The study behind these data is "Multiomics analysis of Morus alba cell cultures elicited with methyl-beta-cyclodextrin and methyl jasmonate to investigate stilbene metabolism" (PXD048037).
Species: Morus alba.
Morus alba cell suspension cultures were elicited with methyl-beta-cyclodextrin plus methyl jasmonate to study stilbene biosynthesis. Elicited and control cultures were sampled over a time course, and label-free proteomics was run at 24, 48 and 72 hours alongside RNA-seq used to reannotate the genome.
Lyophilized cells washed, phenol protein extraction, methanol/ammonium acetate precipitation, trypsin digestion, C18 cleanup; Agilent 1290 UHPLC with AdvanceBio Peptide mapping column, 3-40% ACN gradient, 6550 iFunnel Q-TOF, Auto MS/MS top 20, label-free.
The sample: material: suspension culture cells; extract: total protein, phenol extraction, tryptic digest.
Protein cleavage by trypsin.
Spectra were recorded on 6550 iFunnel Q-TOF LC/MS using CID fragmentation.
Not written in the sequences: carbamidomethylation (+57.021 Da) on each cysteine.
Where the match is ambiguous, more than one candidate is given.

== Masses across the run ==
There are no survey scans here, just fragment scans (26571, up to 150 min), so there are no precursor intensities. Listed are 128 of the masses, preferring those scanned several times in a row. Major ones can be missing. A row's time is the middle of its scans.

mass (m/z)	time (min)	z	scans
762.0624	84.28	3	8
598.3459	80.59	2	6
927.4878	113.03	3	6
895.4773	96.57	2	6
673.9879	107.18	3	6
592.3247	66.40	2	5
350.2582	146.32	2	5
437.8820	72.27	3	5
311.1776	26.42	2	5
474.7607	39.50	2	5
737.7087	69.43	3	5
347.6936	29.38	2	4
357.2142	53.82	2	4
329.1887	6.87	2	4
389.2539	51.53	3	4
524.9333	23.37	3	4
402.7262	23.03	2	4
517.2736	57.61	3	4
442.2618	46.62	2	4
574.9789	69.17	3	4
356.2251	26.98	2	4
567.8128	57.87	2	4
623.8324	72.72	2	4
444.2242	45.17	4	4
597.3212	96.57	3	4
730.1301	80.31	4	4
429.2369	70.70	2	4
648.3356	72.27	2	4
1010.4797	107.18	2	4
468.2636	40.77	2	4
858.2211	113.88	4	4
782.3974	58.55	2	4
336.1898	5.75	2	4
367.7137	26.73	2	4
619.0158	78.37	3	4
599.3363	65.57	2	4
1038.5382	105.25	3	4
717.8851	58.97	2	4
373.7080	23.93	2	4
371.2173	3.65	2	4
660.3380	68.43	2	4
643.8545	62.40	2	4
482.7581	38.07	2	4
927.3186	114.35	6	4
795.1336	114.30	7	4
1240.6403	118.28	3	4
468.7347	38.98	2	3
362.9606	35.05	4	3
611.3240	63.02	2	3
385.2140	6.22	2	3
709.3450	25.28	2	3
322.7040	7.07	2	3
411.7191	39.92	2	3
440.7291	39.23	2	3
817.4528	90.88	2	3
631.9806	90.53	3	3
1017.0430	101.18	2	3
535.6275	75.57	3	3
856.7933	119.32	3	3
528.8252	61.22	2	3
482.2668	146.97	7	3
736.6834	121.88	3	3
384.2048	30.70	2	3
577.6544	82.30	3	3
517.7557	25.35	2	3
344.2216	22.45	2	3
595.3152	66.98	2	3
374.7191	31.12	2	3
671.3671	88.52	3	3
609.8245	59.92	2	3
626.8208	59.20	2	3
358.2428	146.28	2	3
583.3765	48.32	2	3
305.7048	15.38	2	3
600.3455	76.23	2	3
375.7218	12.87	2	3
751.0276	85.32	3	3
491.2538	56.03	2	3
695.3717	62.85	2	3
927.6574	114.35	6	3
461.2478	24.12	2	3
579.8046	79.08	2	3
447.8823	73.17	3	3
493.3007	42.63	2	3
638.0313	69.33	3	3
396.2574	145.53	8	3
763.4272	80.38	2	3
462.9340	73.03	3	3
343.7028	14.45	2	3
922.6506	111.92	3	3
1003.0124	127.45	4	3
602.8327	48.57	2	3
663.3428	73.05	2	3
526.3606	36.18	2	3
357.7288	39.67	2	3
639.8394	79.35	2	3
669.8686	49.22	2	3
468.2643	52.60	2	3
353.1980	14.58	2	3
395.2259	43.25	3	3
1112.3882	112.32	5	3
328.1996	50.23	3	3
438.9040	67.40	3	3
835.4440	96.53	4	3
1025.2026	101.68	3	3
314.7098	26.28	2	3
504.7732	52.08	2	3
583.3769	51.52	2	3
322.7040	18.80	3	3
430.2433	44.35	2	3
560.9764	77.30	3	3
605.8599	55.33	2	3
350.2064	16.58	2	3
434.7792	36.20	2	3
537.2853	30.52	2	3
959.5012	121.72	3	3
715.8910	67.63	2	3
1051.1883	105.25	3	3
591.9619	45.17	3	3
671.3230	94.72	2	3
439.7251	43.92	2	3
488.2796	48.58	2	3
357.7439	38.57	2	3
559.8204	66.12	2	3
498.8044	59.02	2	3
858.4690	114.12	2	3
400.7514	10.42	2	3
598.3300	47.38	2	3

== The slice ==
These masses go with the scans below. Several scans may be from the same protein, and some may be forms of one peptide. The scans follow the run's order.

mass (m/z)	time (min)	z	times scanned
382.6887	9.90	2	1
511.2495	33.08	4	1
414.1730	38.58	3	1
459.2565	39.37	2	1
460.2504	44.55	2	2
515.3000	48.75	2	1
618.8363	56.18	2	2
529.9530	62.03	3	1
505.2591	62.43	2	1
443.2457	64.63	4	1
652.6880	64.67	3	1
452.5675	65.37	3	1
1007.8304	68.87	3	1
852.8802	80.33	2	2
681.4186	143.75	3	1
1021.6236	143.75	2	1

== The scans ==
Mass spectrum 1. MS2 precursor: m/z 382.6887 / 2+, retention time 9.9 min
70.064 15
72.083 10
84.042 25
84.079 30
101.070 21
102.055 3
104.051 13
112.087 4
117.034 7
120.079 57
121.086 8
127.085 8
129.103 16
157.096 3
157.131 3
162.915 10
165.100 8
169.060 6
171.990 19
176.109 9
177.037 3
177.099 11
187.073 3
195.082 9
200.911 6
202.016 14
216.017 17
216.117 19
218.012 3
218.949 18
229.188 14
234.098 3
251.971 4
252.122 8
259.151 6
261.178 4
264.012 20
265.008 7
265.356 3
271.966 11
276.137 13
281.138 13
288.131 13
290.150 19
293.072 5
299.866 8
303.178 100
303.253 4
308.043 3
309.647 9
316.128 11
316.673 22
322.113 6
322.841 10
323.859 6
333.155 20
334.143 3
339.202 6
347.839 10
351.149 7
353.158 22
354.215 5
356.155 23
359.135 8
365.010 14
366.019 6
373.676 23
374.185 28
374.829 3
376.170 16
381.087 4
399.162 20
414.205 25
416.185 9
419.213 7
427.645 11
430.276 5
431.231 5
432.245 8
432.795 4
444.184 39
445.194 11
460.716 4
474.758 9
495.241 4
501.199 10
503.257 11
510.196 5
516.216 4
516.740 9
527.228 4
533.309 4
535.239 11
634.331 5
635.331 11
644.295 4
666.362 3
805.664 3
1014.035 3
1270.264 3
Fragment matches: {"303.178": "y(3)+ +GAR", "431.231": "y(4)+ +Q", "635.331": "y(6)+ +GF", "187.073": "b(2)+ +EG", "334.143": "b(3)+ +F", "414.205": "y(4)-NH3+", "281.138": "y(5)-NH3++", "169.060": "b(2)-H2O+", "316.128": "b(3)-H2O+", "444.184": "b(4)-H2O+", "102.055": "a(1)+", "101.070": "Imm-Q", "112.087": "Imm-R-NH3", "120.079": "Imm-F"}
Top candidate: EGFQGAR
Estimated probability: 75%

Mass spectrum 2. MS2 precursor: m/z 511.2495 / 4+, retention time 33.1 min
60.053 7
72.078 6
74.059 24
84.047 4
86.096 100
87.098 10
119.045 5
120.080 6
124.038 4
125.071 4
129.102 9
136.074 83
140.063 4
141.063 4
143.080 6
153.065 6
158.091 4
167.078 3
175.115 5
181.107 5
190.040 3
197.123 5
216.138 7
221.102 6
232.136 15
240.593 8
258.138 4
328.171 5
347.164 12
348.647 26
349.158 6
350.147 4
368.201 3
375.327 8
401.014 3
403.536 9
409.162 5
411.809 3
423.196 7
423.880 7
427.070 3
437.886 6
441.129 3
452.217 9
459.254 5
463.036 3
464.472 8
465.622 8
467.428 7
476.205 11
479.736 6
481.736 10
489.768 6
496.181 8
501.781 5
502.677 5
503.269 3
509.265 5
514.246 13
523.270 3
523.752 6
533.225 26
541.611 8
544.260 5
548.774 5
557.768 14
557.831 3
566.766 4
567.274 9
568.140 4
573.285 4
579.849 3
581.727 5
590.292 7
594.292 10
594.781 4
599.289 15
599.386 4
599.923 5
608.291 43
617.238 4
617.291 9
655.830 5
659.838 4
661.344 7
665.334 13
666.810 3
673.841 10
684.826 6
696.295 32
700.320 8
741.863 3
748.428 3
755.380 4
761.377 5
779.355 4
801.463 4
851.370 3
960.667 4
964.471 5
Fragment matches: {"175.115": "y(1)+ +R", "232.136": "y(2)+ +G", "347.164": "y(3)+ +D", "476.205": "y(4)+ +E", "533.225": "y(5)+ +G", "696.295": "y(6)+ +Y", "348.647": "y(6)++", "599.289": "y(11)++", "423.196": "b(9)++", "479.736": "b(10)++ +L", "523.270": "b(11)++ +S", "566.766": "b(12)++ +S", "617.291": "b(13)++ +T", "673.841": "b(14)++ +L", "755.380": "b(15)++ +Y", "158.091": "y(1)-NH3+", "590.292": "y(11)-H2O++", "514.246": "b(11)-H2O++", "557.768": "b(12)-H2O++", "608.291": "b(13)-H2O++", "665.334": "b(14)-NH3++", "129.102": "a(2)+", "72.078": "Imm-V", "74.059": "Imm-T", "86.096": "Imm-L/I", "136.074": "Imm-Y", "87.098": "Imm-L/I isotope"}
Top candidate: GVAHQHTGGLSSTLYGEDGR
Estimated probability: 60%
Not ruled out: GVAHQHTGGISSTLYGEDGR - 25%

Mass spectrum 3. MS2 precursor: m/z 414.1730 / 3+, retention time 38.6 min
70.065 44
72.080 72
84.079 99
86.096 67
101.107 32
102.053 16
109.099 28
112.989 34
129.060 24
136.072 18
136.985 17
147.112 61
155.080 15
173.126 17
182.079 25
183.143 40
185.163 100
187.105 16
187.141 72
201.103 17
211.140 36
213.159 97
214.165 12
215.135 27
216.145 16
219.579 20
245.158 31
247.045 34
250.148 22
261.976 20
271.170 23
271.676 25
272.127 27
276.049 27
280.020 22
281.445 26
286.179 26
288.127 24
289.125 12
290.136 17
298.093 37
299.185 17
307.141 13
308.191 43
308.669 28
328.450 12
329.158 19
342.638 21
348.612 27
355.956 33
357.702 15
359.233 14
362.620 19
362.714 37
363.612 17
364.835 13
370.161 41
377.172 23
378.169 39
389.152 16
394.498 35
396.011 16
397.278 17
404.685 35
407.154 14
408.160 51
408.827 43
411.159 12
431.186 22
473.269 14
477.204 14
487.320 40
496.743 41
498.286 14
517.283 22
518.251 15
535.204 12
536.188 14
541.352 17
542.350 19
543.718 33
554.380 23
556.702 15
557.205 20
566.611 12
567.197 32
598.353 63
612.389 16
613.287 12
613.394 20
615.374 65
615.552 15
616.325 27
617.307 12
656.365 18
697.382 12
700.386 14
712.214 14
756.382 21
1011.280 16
Fragment matches: {"147.112": "y(1)+ +K", "307.141": "y(2)+ +C", "517.283": "y(4)+ +PI", "342.638": "y(5)++ +E[Cation:Ca]", "407.154": "y(6)++ +E", "543.718": "y(8)++ +CL", "155.080": "b(2)+ +GP", "535.204": "y(8)-NH3++", "408.160": "p-H2O+++", "70.065": "Imm-P", "86.096": "Imm-L/I", "101.107": "Imm-K"}
Top candidate: GPCLEEPICK + a calcium ion in place of two protons (+37.947 Da) (site open)
Estimated probability: 40%

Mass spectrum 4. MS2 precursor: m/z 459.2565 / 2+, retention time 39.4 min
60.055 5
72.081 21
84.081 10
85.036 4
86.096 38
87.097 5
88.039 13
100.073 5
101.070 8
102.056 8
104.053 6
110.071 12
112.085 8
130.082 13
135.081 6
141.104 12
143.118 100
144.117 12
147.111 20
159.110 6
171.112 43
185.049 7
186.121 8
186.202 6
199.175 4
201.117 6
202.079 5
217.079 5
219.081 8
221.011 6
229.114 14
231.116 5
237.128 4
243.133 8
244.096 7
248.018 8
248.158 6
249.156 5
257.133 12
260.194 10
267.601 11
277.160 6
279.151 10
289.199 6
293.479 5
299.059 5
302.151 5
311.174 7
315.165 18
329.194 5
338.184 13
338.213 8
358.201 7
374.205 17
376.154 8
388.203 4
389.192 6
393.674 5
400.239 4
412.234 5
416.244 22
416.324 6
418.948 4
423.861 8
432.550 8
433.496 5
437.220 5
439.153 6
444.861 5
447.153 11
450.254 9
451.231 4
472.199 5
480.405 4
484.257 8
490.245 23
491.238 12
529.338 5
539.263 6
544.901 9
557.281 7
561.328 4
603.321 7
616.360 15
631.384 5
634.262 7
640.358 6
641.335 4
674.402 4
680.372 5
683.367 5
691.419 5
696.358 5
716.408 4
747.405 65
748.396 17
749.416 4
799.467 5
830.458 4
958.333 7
Fragment matches: {"147.111": "y(1)+ +K", "248.158": "y(2)+ +T", "416.244": "y(4)+ +PA", "529.338": "y(5)+ +L", "616.360": "y(6)+ +S", "747.405": "y(7)+ +M", "374.205": "y(7)++", "171.112": "b(2)+ +AV", "302.151": "b(3)+ +M", "389.192": "b(4)+ +S", "484.257": "b(5)-H2O+", "143.118": "a(2)+", "450.254": "p-H2O++", "72.081": "Imm-V", "84.081": "Imm-K-NH3", "86.096": "Imm-L/I", "104.053": "Imm-M"}
Top candidate: AVMSLPATK
Estimated probability: 90%

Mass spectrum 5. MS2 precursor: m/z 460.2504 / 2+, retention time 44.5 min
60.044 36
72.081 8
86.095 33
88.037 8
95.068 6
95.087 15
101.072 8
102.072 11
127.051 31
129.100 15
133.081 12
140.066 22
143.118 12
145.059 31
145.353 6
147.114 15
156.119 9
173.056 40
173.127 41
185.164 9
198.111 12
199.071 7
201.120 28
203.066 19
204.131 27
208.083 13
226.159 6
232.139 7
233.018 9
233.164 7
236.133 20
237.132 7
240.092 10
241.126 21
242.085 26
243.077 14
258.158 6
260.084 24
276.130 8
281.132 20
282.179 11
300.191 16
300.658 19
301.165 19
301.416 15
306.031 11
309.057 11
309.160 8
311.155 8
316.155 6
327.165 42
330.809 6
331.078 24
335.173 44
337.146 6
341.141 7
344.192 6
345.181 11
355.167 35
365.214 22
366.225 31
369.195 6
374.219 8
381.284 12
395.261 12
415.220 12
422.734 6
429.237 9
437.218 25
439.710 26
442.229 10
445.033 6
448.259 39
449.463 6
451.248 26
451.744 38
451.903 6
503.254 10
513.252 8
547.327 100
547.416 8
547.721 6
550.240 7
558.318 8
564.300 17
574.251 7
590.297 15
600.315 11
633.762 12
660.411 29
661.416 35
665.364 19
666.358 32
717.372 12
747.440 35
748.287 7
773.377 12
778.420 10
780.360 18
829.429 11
Fragment matches: {"147.114": "y(1)+ +K", "204.131": "y(2)+ +G", "335.173": "y(3)+ +M", "448.259": "y(4)+ +L", "547.327": "y(5)+ +V", "660.411": "y(6)+ +I", "747.440": "y(7)+ +S", "374.219": "y(7)++", "173.056": "b(2)+ +GD", "260.084": "b(3)+ +S", "773.377": "b(8)+", "365.214": "y(7)-H2O++", "422.734": "y(8)-H2O++", "355.167": "b(4)-H2O+", "145.059": "a(2)+", "451.248": "p-H2O++", "451.744": "p-NH3++", "282.179": "int. SIV-H2O", "300.191": "int. SIV", "415.220": "int. DSIV", "60.044": "Imm-S", "72.081": "Imm-V", "86.095": "Imm-L/I"}
Top candidate: GDSIVLMGK
Estimated probability: 99%

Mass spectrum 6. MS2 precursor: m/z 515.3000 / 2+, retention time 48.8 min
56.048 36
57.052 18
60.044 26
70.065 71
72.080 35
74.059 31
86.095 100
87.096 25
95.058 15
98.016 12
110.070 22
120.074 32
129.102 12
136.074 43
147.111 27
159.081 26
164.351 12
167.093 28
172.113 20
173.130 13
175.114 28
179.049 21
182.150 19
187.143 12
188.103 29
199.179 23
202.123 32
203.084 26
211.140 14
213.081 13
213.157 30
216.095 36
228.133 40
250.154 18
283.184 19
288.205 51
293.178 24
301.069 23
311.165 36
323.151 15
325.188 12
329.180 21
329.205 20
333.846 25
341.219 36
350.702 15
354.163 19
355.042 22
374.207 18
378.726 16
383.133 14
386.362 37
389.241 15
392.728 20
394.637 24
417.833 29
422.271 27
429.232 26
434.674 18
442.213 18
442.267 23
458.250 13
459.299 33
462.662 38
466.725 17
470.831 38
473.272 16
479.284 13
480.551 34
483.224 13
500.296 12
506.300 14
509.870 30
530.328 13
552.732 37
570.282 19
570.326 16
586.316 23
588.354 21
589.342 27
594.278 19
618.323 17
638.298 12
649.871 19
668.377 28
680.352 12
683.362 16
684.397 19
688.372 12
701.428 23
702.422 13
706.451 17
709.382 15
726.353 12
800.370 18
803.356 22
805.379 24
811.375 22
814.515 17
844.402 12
Fragment matches: none made
Top candidate: no reliable match

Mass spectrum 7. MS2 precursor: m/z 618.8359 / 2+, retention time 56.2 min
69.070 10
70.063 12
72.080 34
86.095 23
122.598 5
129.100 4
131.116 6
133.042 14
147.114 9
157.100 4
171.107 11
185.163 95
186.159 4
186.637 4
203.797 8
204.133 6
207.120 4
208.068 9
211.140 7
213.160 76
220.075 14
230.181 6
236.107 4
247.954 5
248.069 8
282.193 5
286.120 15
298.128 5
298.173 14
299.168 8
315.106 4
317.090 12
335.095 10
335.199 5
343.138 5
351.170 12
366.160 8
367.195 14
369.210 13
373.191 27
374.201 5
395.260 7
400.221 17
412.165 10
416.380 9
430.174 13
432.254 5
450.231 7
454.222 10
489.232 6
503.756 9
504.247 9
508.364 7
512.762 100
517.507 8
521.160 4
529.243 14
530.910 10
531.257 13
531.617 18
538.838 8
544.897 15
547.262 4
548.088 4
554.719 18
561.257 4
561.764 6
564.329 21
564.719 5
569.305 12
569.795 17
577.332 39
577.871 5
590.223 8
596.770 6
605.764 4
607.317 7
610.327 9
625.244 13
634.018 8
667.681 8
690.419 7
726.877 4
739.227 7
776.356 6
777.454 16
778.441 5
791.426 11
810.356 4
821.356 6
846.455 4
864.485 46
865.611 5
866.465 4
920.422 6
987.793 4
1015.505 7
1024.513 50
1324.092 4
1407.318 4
Fragment matches: {"147.114": "y(1)+ +K", "204.133": "y(2)+ +G", "367.195": "y(3)+ +Y", "577.332": "y(5)+ +PI", "690.419": "y(6)+ +I", "777.454": "y(7)+ +S", "864.485": "y(8)+ +S", "1024.513": "y(9)+ +C", "512.762": "y(9)++", "569.305": "y(10)++ +L", "213.160": "b(2)+ +VL", "373.191": "b(3)+ +C", "547.262": "b(5)+ +SS", "503.756": "y(9)-H2O++", "504.247": "y(9)-NH3++", "529.243": "b(5)-H2O+", "185.163": "a(2)+", "610.327": "p-NH3++", "220.075": "int. CS-CO", "248.069": "int. CS", "70.063": "Imm-P", "72.080": "Imm-V", "86.095": "Imm-L/I", "133.042": "Imm-C(cam)"}
Top candidate: VLCSSIPIYGK
Estimated probability: 65%
Not ruled out: VICSSIPIYGK - 30%

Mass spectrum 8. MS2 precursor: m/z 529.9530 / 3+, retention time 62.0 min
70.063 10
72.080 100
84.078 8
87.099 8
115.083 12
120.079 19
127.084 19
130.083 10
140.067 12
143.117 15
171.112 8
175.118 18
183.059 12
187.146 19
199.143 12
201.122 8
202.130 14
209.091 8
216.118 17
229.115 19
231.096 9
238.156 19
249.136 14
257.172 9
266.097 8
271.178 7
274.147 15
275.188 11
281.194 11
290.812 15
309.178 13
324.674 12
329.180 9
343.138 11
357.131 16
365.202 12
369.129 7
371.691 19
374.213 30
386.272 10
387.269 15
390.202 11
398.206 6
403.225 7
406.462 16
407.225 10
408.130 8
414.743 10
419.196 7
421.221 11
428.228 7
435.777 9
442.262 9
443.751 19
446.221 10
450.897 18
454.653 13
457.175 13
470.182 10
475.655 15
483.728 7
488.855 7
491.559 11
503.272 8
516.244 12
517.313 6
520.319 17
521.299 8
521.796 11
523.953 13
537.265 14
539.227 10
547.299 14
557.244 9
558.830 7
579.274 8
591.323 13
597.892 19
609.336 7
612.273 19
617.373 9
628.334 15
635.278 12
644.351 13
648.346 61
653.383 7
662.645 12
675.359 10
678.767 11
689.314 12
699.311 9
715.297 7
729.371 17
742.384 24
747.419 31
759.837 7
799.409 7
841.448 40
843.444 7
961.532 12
Fragment matches: {"175.118": "y(1)+ +R", "387.269": "y(3)+ +IV", "547.299": "y(4)+ +C", "648.346": "y(5)+ +T", "324.674": "y(5)++", "747.419": "y(6)+ +V", "374.213": "y(6)++", "428.228": "b(4)+", "628.334": "b(6)+ +SI", "742.384": "b(8)+ +GG", "371.691": "b(8)++", "841.448": "b(9)+ +V", "421.221": "b(9)++", "365.202": "y(6)-H2O++", "414.743": "y(7)-H2O++", "443.751": "y(8)-NH3++", "120.079": "b(2)-NH3++", "523.953": "p-H2O+++", "72.080": "Imm-V"}
Top candidate: VRGDSIGGVVTCIVR
Estimated probability: 90%

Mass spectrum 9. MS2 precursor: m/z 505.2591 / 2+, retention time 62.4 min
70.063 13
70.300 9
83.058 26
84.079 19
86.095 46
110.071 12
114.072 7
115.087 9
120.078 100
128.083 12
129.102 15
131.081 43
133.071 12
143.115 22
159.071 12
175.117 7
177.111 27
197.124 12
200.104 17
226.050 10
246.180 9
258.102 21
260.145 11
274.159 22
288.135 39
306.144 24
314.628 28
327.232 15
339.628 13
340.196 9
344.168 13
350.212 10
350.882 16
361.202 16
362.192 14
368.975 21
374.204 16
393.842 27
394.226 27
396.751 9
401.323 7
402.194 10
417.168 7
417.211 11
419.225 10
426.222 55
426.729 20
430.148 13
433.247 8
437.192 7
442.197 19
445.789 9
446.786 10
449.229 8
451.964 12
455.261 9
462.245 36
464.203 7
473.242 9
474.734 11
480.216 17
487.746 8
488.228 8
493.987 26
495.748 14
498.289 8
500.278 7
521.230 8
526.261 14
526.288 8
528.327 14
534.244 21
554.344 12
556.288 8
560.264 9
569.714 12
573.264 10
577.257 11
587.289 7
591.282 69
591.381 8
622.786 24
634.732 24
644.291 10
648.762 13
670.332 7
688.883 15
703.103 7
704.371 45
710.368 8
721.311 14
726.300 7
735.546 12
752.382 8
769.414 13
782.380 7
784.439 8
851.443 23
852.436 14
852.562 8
Fragment matches: {"175.117": "y(1)+ +R", "361.202": "y(2)+ +W", "462.245": "y(3)+ +T", "591.282": "y(4)+ +E", "704.371": "y(5)+ +L", "851.443": "y(6)+ +F", "426.222": "y(6)++", "306.144": "b(3)+ +ASF", "419.225": "b(4)+ +L", "344.168": "y(2)-NH3+", "417.211": "y(6)-H2O++", "288.135": "b(3)-H2O+", "131.081": "a(2)+", "86.095": "Imm-L/I", "120.078": "Imm-F"}
Top candidate: ASFLETWR
Estimated probability: 99%

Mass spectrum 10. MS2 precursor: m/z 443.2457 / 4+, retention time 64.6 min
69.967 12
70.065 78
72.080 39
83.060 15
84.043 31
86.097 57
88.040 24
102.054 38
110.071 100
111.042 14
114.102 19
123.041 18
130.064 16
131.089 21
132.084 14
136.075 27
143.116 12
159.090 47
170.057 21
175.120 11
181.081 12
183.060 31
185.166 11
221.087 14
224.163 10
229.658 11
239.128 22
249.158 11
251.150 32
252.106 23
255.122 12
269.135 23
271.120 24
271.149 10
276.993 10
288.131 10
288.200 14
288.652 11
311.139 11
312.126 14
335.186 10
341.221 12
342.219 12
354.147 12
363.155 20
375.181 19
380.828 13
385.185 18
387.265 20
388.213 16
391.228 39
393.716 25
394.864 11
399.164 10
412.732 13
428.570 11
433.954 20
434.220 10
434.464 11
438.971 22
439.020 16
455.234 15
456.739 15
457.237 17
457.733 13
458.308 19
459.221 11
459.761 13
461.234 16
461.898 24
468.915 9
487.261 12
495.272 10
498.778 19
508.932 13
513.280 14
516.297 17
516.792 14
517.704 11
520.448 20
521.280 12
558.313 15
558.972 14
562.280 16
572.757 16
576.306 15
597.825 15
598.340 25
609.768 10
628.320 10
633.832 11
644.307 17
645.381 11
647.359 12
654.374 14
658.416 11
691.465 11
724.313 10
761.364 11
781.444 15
Fragment matches: {"175.120": "y(1)+ +R", "387.265": "y(3)+ +LV", "458.308": "y(4)+ +A", "229.658": "y(4)++", "781.444": "y(6)+ +HW", "391.228": "y(6)++", "459.761": "y(7)++ +H", "516.297": "y(8)++ +L", "597.825": "y(9)++ +Y", "647.359": "y(10)++ +V", "558.313": "y(13)+++ +LHE", "239.128": "b(4)++", "576.306": "b(5)+ +V", "495.272": "b(8)++ +YLH", "461.898": "b(11)+++ +HWA", "513.280": "int. VYLH", "70.065": "Imm-P", "72.080": "Imm-V", "86.097": "Imm-L/I", "102.054": "Imm-E", "110.071": "Imm-H", "136.075": "Imm-Y", "159.090": "Imm-W"}
Top candidate: PLHEVYLHHWALVR
Estimated probability: 99%

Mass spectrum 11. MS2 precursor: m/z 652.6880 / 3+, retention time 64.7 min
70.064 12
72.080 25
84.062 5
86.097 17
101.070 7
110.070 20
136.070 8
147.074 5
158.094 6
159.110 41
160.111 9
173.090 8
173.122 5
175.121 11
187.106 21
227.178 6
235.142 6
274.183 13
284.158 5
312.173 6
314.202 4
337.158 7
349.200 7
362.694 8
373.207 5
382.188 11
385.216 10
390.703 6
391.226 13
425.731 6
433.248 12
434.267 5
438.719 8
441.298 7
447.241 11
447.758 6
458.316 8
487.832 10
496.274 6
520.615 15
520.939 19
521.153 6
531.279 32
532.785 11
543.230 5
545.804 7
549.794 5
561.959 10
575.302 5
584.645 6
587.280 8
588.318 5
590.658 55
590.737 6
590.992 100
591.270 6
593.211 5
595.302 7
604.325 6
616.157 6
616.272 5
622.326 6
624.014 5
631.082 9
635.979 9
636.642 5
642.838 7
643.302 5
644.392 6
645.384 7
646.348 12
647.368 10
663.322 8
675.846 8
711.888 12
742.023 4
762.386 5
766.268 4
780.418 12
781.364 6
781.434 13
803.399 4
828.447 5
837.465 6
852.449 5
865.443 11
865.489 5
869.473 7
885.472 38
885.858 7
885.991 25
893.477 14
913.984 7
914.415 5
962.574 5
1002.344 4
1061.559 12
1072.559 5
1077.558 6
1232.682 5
Against scan 10, this peptide measures about 186.09 Da heavier. The peaks in common include that scan's y(1)+, y(4)+, y(6)+, y(6)++ and y(10)++. Shifted by that mass, divided by the ion's charge: scan 10's b(8)++ to 588.318 (b(10)++ here).
Fragment matches: {"175.121": "y(1)+ +R", "274.183": "y(2)+ +V", "458.316": "y(4)+ +AL", "644.392": "y(5)+ +W", "781.434": "y(6)+ +H", "391.226": "y(6)++", "647.368": "y(10)++", "711.888": "y(11)++ +E", "780.418": "y(12)++ +H", "885.472": "y(14)++ +PL", "590.658": "y(14)+++", "187.106": "b(2)+ +SV", "284.158": "b(3)+ +P", "588.318": "b(10)++", "158.094": "y(1)-NH3+", "828.447": "y(13)-NH3++", "159.110": "a(2)+", "70.064": "Imm-P", "72.080": "Imm-V", "86.097": "Imm-L/I", "110.070": "Imm-H", "590.992": "y(14)+++ isotope"}
Top candidate: SVPLHEVYLHHWALVR
Estimated probability: 99%

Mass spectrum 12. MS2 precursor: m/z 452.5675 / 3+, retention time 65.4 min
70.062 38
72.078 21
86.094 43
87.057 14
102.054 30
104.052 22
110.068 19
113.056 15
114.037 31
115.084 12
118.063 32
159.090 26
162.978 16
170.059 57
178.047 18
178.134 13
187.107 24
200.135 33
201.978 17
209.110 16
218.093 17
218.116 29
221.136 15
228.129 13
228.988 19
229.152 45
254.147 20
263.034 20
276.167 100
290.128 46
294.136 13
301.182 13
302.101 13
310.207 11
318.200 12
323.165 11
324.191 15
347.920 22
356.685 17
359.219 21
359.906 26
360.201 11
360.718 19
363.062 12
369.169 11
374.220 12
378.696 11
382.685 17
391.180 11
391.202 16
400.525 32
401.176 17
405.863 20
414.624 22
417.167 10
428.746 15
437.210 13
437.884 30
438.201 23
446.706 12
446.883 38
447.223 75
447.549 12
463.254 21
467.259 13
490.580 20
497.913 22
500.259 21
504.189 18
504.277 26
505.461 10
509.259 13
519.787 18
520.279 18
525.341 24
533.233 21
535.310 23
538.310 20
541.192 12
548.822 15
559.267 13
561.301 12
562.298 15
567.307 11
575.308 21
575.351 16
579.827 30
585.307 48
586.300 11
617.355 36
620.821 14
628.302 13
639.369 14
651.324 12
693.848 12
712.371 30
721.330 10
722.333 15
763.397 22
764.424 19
Fragment matches: {"276.167": "y(2)+ +TR", "504.277": "y(4)+ +ID", "575.308": "y(5)+ +A", "712.371": "y(6)+ +H", "356.685": "y(6)++", "463.254": "y(8)++ +NV", "519.787": "y(9)++ +L", "585.307": "y(10)++ +M", "391.202": "b(6)++", "382.685": "b(6)-NH3++", "290.128": "a(2)+", "437.210": "int. HAID", "72.078": "Imm-V", "86.094": "Imm-L/I", "104.052": "Imm-M", "159.090": "Imm-W"}
Top candidate: WMLNVHAIDTR
Estimated probability: 99%

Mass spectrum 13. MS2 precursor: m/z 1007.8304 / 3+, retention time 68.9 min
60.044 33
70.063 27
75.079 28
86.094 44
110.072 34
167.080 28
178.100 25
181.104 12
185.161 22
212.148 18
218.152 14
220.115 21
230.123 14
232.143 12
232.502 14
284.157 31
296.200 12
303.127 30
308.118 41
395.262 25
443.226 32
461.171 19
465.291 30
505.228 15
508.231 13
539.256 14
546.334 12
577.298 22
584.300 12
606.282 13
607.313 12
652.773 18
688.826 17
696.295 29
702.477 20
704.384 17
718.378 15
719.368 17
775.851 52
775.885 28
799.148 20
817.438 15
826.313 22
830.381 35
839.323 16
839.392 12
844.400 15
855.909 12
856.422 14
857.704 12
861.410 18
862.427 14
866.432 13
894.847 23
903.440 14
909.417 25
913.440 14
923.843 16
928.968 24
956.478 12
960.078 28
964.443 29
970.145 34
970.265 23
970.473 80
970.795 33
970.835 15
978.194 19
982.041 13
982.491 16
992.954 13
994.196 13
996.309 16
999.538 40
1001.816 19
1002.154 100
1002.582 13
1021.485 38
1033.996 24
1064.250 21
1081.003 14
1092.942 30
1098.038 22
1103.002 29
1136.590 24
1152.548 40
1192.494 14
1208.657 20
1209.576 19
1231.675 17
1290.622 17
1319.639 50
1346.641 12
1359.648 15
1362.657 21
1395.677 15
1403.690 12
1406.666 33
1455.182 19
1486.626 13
Fragment matches: {"232.143": "y(2)+ +GR", "696.295": "y(6)+", "839.392": "y(16)++", "1021.485": "y(20)++", "1103.002": "y(21)++ +Y", "1152.548": "y(22)++ +V", "1290.622": "y(24)++ +YI", "1362.657": "y(26)++ +SG", "718.378": "b(7)+", "817.438": "b(8)+ +V", "1136.590": "b(11)+ +YGV", "1395.677": "b(27)++", "830.381": "y(16)-H2O++", "1098.038": "b(22)-H2O++", "1001.816": "p-H2O+++", "1002.154": "p-NH3+++", "60.044": "Imm-S", "70.063": "Imm-P", "86.094": "Imm-L/I", "110.072": "Imm-H"}
Top candidate: IPSSGYIVYGVAHQHTGGLSSTLYGEDGR
Estimated probability: 90%

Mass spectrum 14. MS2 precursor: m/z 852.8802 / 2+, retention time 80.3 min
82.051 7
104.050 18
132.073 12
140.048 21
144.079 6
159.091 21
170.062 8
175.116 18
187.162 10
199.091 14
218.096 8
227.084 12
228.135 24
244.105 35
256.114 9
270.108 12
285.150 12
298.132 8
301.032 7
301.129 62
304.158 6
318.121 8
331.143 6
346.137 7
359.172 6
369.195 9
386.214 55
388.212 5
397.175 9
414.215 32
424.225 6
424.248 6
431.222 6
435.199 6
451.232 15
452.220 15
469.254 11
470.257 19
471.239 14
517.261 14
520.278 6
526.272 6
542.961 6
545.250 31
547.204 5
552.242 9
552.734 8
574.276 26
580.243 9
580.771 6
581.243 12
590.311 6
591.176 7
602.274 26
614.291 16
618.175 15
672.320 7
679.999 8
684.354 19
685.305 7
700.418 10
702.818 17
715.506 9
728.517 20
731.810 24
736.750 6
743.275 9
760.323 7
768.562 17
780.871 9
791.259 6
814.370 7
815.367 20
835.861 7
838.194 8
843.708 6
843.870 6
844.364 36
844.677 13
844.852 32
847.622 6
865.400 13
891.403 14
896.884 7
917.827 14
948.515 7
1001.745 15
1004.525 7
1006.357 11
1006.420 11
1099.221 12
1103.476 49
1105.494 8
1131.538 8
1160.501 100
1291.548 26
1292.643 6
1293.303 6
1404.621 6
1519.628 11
Fragment matches: {"175.116": "y(1)+ +R", "304.158": "y(2)+ +E", "451.232": "y(3)+ +F", "614.291": "y(4)+ +Y", "891.403": "y(6)+ +YN", "1006.420": "y(7)+ +D", "1103.476": "y(8)+ +P", "552.242": "y(8)++", "1160.501": "y(9)+ +G", "1291.548": "y(10)+ +M", "1404.621": "y(11)+ +L", "702.818": "y(11)++", "244.105": "b(2)+ +WG", "301.129": "b(3)+ +G", "414.215": "b(4)+ +L", "545.250": "b(5)+ +M", "602.274": "b(6)+ +G", "814.370": "b(8)+ +PD", "517.261": "a(5)+", "574.276": "a(6)+", "843.870": "p-H2O++", "844.364": "p-NH3++", "228.135": "int. GGL", "270.108": "int. GPD", "359.172": "int. GGLM", "104.050": "Imm-M", "159.091": "Imm-W"}
Top candidate: WGGLMGPDYNYFER
Estimated probability: 99%

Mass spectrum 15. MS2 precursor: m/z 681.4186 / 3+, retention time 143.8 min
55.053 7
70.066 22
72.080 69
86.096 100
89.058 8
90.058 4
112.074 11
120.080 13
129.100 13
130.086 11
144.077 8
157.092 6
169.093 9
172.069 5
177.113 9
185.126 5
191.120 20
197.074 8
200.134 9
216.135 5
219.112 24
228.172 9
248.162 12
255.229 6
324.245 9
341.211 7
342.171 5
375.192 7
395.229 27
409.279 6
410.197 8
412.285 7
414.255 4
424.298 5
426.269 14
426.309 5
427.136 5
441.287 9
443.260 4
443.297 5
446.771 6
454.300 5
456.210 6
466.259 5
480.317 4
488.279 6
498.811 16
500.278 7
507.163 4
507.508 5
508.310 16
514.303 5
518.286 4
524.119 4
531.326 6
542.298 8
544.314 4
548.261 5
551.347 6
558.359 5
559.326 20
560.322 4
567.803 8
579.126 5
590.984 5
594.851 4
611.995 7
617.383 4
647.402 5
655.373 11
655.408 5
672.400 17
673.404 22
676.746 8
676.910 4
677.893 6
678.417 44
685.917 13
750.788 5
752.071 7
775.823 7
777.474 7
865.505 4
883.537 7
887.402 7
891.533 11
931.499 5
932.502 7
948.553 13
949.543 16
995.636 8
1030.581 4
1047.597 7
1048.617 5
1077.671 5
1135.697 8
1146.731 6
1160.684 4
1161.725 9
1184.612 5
Fragment matches: {"248.162": "y(2)+ +TK", "395.229": "y(3)+ +F", "508.310": "y(4)+ +I", "678.417": "y(6)+ +GL", "777.474": "y(7)+ +V", "891.533": "y(8)+ +N", "948.553": "y(9)+ +G", "1160.684": "y(11)+ +LV", "685.917": "y(13)++ +PL", "219.112": "b(2)+ +AF", "559.326": "b(5)+ +LNL", "672.400": "b(6)+ +I", "995.636": "b(9)+ +PLL", "130.086": "y(1)-NH3+", "466.259": "y(9)-NH3++", "1030.581": "y(10)-NH3+", "676.910": "y(13)-H2O++", "542.298": "b(5)-NH3+", "655.373": "b(6)-NH3+", "865.505": "b(8)-NH3+", "1077.671": "b(10)-NH3+", "191.120": "a(2)+", "531.326": "a(5)+", "454.300": "int. LNLI", "480.317": "int. PLLVG", "70.066": "Imm-P", "72.080": "Imm-V", "86.096": "Imm-L/I", "120.080": "Imm-F"}
Top candidate: AFLNLIPLLVGNVGLIFTK
Estimated probability: 99%

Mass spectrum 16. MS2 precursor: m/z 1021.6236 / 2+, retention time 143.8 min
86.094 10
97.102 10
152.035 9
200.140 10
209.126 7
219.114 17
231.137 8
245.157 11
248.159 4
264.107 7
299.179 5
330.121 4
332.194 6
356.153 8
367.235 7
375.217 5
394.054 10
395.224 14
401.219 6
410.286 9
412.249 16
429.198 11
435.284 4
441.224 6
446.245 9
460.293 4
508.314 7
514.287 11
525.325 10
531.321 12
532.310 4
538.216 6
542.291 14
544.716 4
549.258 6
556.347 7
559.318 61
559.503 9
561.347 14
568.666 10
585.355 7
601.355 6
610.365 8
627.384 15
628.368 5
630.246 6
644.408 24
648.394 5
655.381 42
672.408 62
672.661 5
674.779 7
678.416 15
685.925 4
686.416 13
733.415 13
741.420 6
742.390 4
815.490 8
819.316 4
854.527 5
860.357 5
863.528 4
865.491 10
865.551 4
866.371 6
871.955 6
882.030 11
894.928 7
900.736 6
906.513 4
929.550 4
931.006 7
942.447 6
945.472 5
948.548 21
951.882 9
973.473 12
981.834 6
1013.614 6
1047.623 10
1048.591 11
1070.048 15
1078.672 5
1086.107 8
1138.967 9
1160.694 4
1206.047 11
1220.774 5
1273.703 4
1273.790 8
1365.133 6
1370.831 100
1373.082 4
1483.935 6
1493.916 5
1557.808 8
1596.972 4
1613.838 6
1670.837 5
The same neutral mass as scan 15, in a different charge state and at about the same time. Shared peaks include that scan's b(6)+, y(2)+, y(3)+, y(4)+, y(6)+, y(9)+, y(11)+ and y(13)++.
Fragment matches: {"248.159": "y(2)+ +TK", "395.224": "y(3)+ +F", "508.314": "y(4)+ +I", "678.416": "y(6)+ +GL", "948.548": "y(9)+ +GNV", "1047.623": "y(10)+ +V", "1160.694": "y(11)+ +L", "1273.790": "y(12)+ +L", "1370.831": "y(13)+ +P", "685.925": "y(13)++", "1483.935": "y(14)+ +I", "219.114": "b(2)+ +AF", "332.194": "b(3)+ +L", "446.245": "b(4)+ +N", "559.318": "b(5)+ +L", "672.408": "b(6)+ +I", "231.137": "y(2)-NH3+", "542.291": "b(5)-NH3+", "655.381": "b(6)-NH3+", "644.408": "a(6)+", "86.094": "Imm-L/I"}
Top candidate: AFLNLIPLLVGNVGLIFTK
Estimated probability: 99%

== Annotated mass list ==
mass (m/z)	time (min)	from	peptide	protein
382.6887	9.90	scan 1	EGFQGAR (uncertain)	Stress up-regulated Nod 19 protein (W9RZ49), if the peptide is right
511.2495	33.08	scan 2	GVAHQHTGGLSSTLYGEDGR (I or L uncertain)	Stress up-regulated Nod 19 protein (W9RZ49)
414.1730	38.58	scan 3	GPCLEEPICK plus a calcium ion in place of two protons (+37.947 Da), site not determined (only a guess)	PLAT domain-containing protein (W9RJ27), if the peptide is right
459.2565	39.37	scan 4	AVMSLPATK	chorismate synthase (W9RAG6)
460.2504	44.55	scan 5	GDSIVLMGK	60S acidic ribosomal protein P0 (W9R644)
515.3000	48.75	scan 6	no label	-
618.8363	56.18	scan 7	VLCSSIPIYGK (I or L uncertain)	Stress up-regulated Nod 19 protein (W9RZ49)
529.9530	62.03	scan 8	VRGDSIGGVVTCIVR	chorismate synthase (W9RAG6)
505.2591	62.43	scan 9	ASFLETWR	Beta-adaptin-like protein (W9QHB1)
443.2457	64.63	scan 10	PLHEVYLHHWALVR	Stress up-regulated Nod 19 protein (W9RZ49)
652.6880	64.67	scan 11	SVPLHEVYLHHWALVR	Stress up-regulated Nod 19 protein (W9RZ49)
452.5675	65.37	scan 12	WMLNVHAIDTR	a variant or close relative of Stress up-regulated Nod 19 protein (W9RZ49)
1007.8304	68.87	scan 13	IPSSGYIVYGVAHQHTGGLSSTLYGEDGR	Stress up-regulated Nod 19 protein (W9RZ49)
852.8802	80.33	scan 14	WGGLMGPDYNYFER	PLAT domain-containing protein (W9RJ27)
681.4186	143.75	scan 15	AFLNLIPLLVGNVGLIFTK	60S acidic ribosomal protein P0 (W9R644)
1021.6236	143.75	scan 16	AFLNLIPLLVGNVGLIFTK	60S acidic ribosomal protein P0 (W9R644)

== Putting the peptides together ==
- Scans 2, 7, 10, 11, 12 and 13: 6 peptides of Stress up-regulated Nod 19 protein (L484_011611, W9RZ49, Morus notabilis) or of its close relatives. Scan 1 may belong here too.
- Scans 4 and 8: 2 peptides of chorismate synthase (L484_013413, W9RAG6, Morus notabilis). These scans cover residues 189-203 and 224-232 of its 345 residues.
- Scans 5, 15 and 16: 2 peptides of 60S acidic ribosomal protein P0 (L484_026391, W9R644, Morus notabilis). These scans cover residues 50-58 and 77-95 of its 320 residues.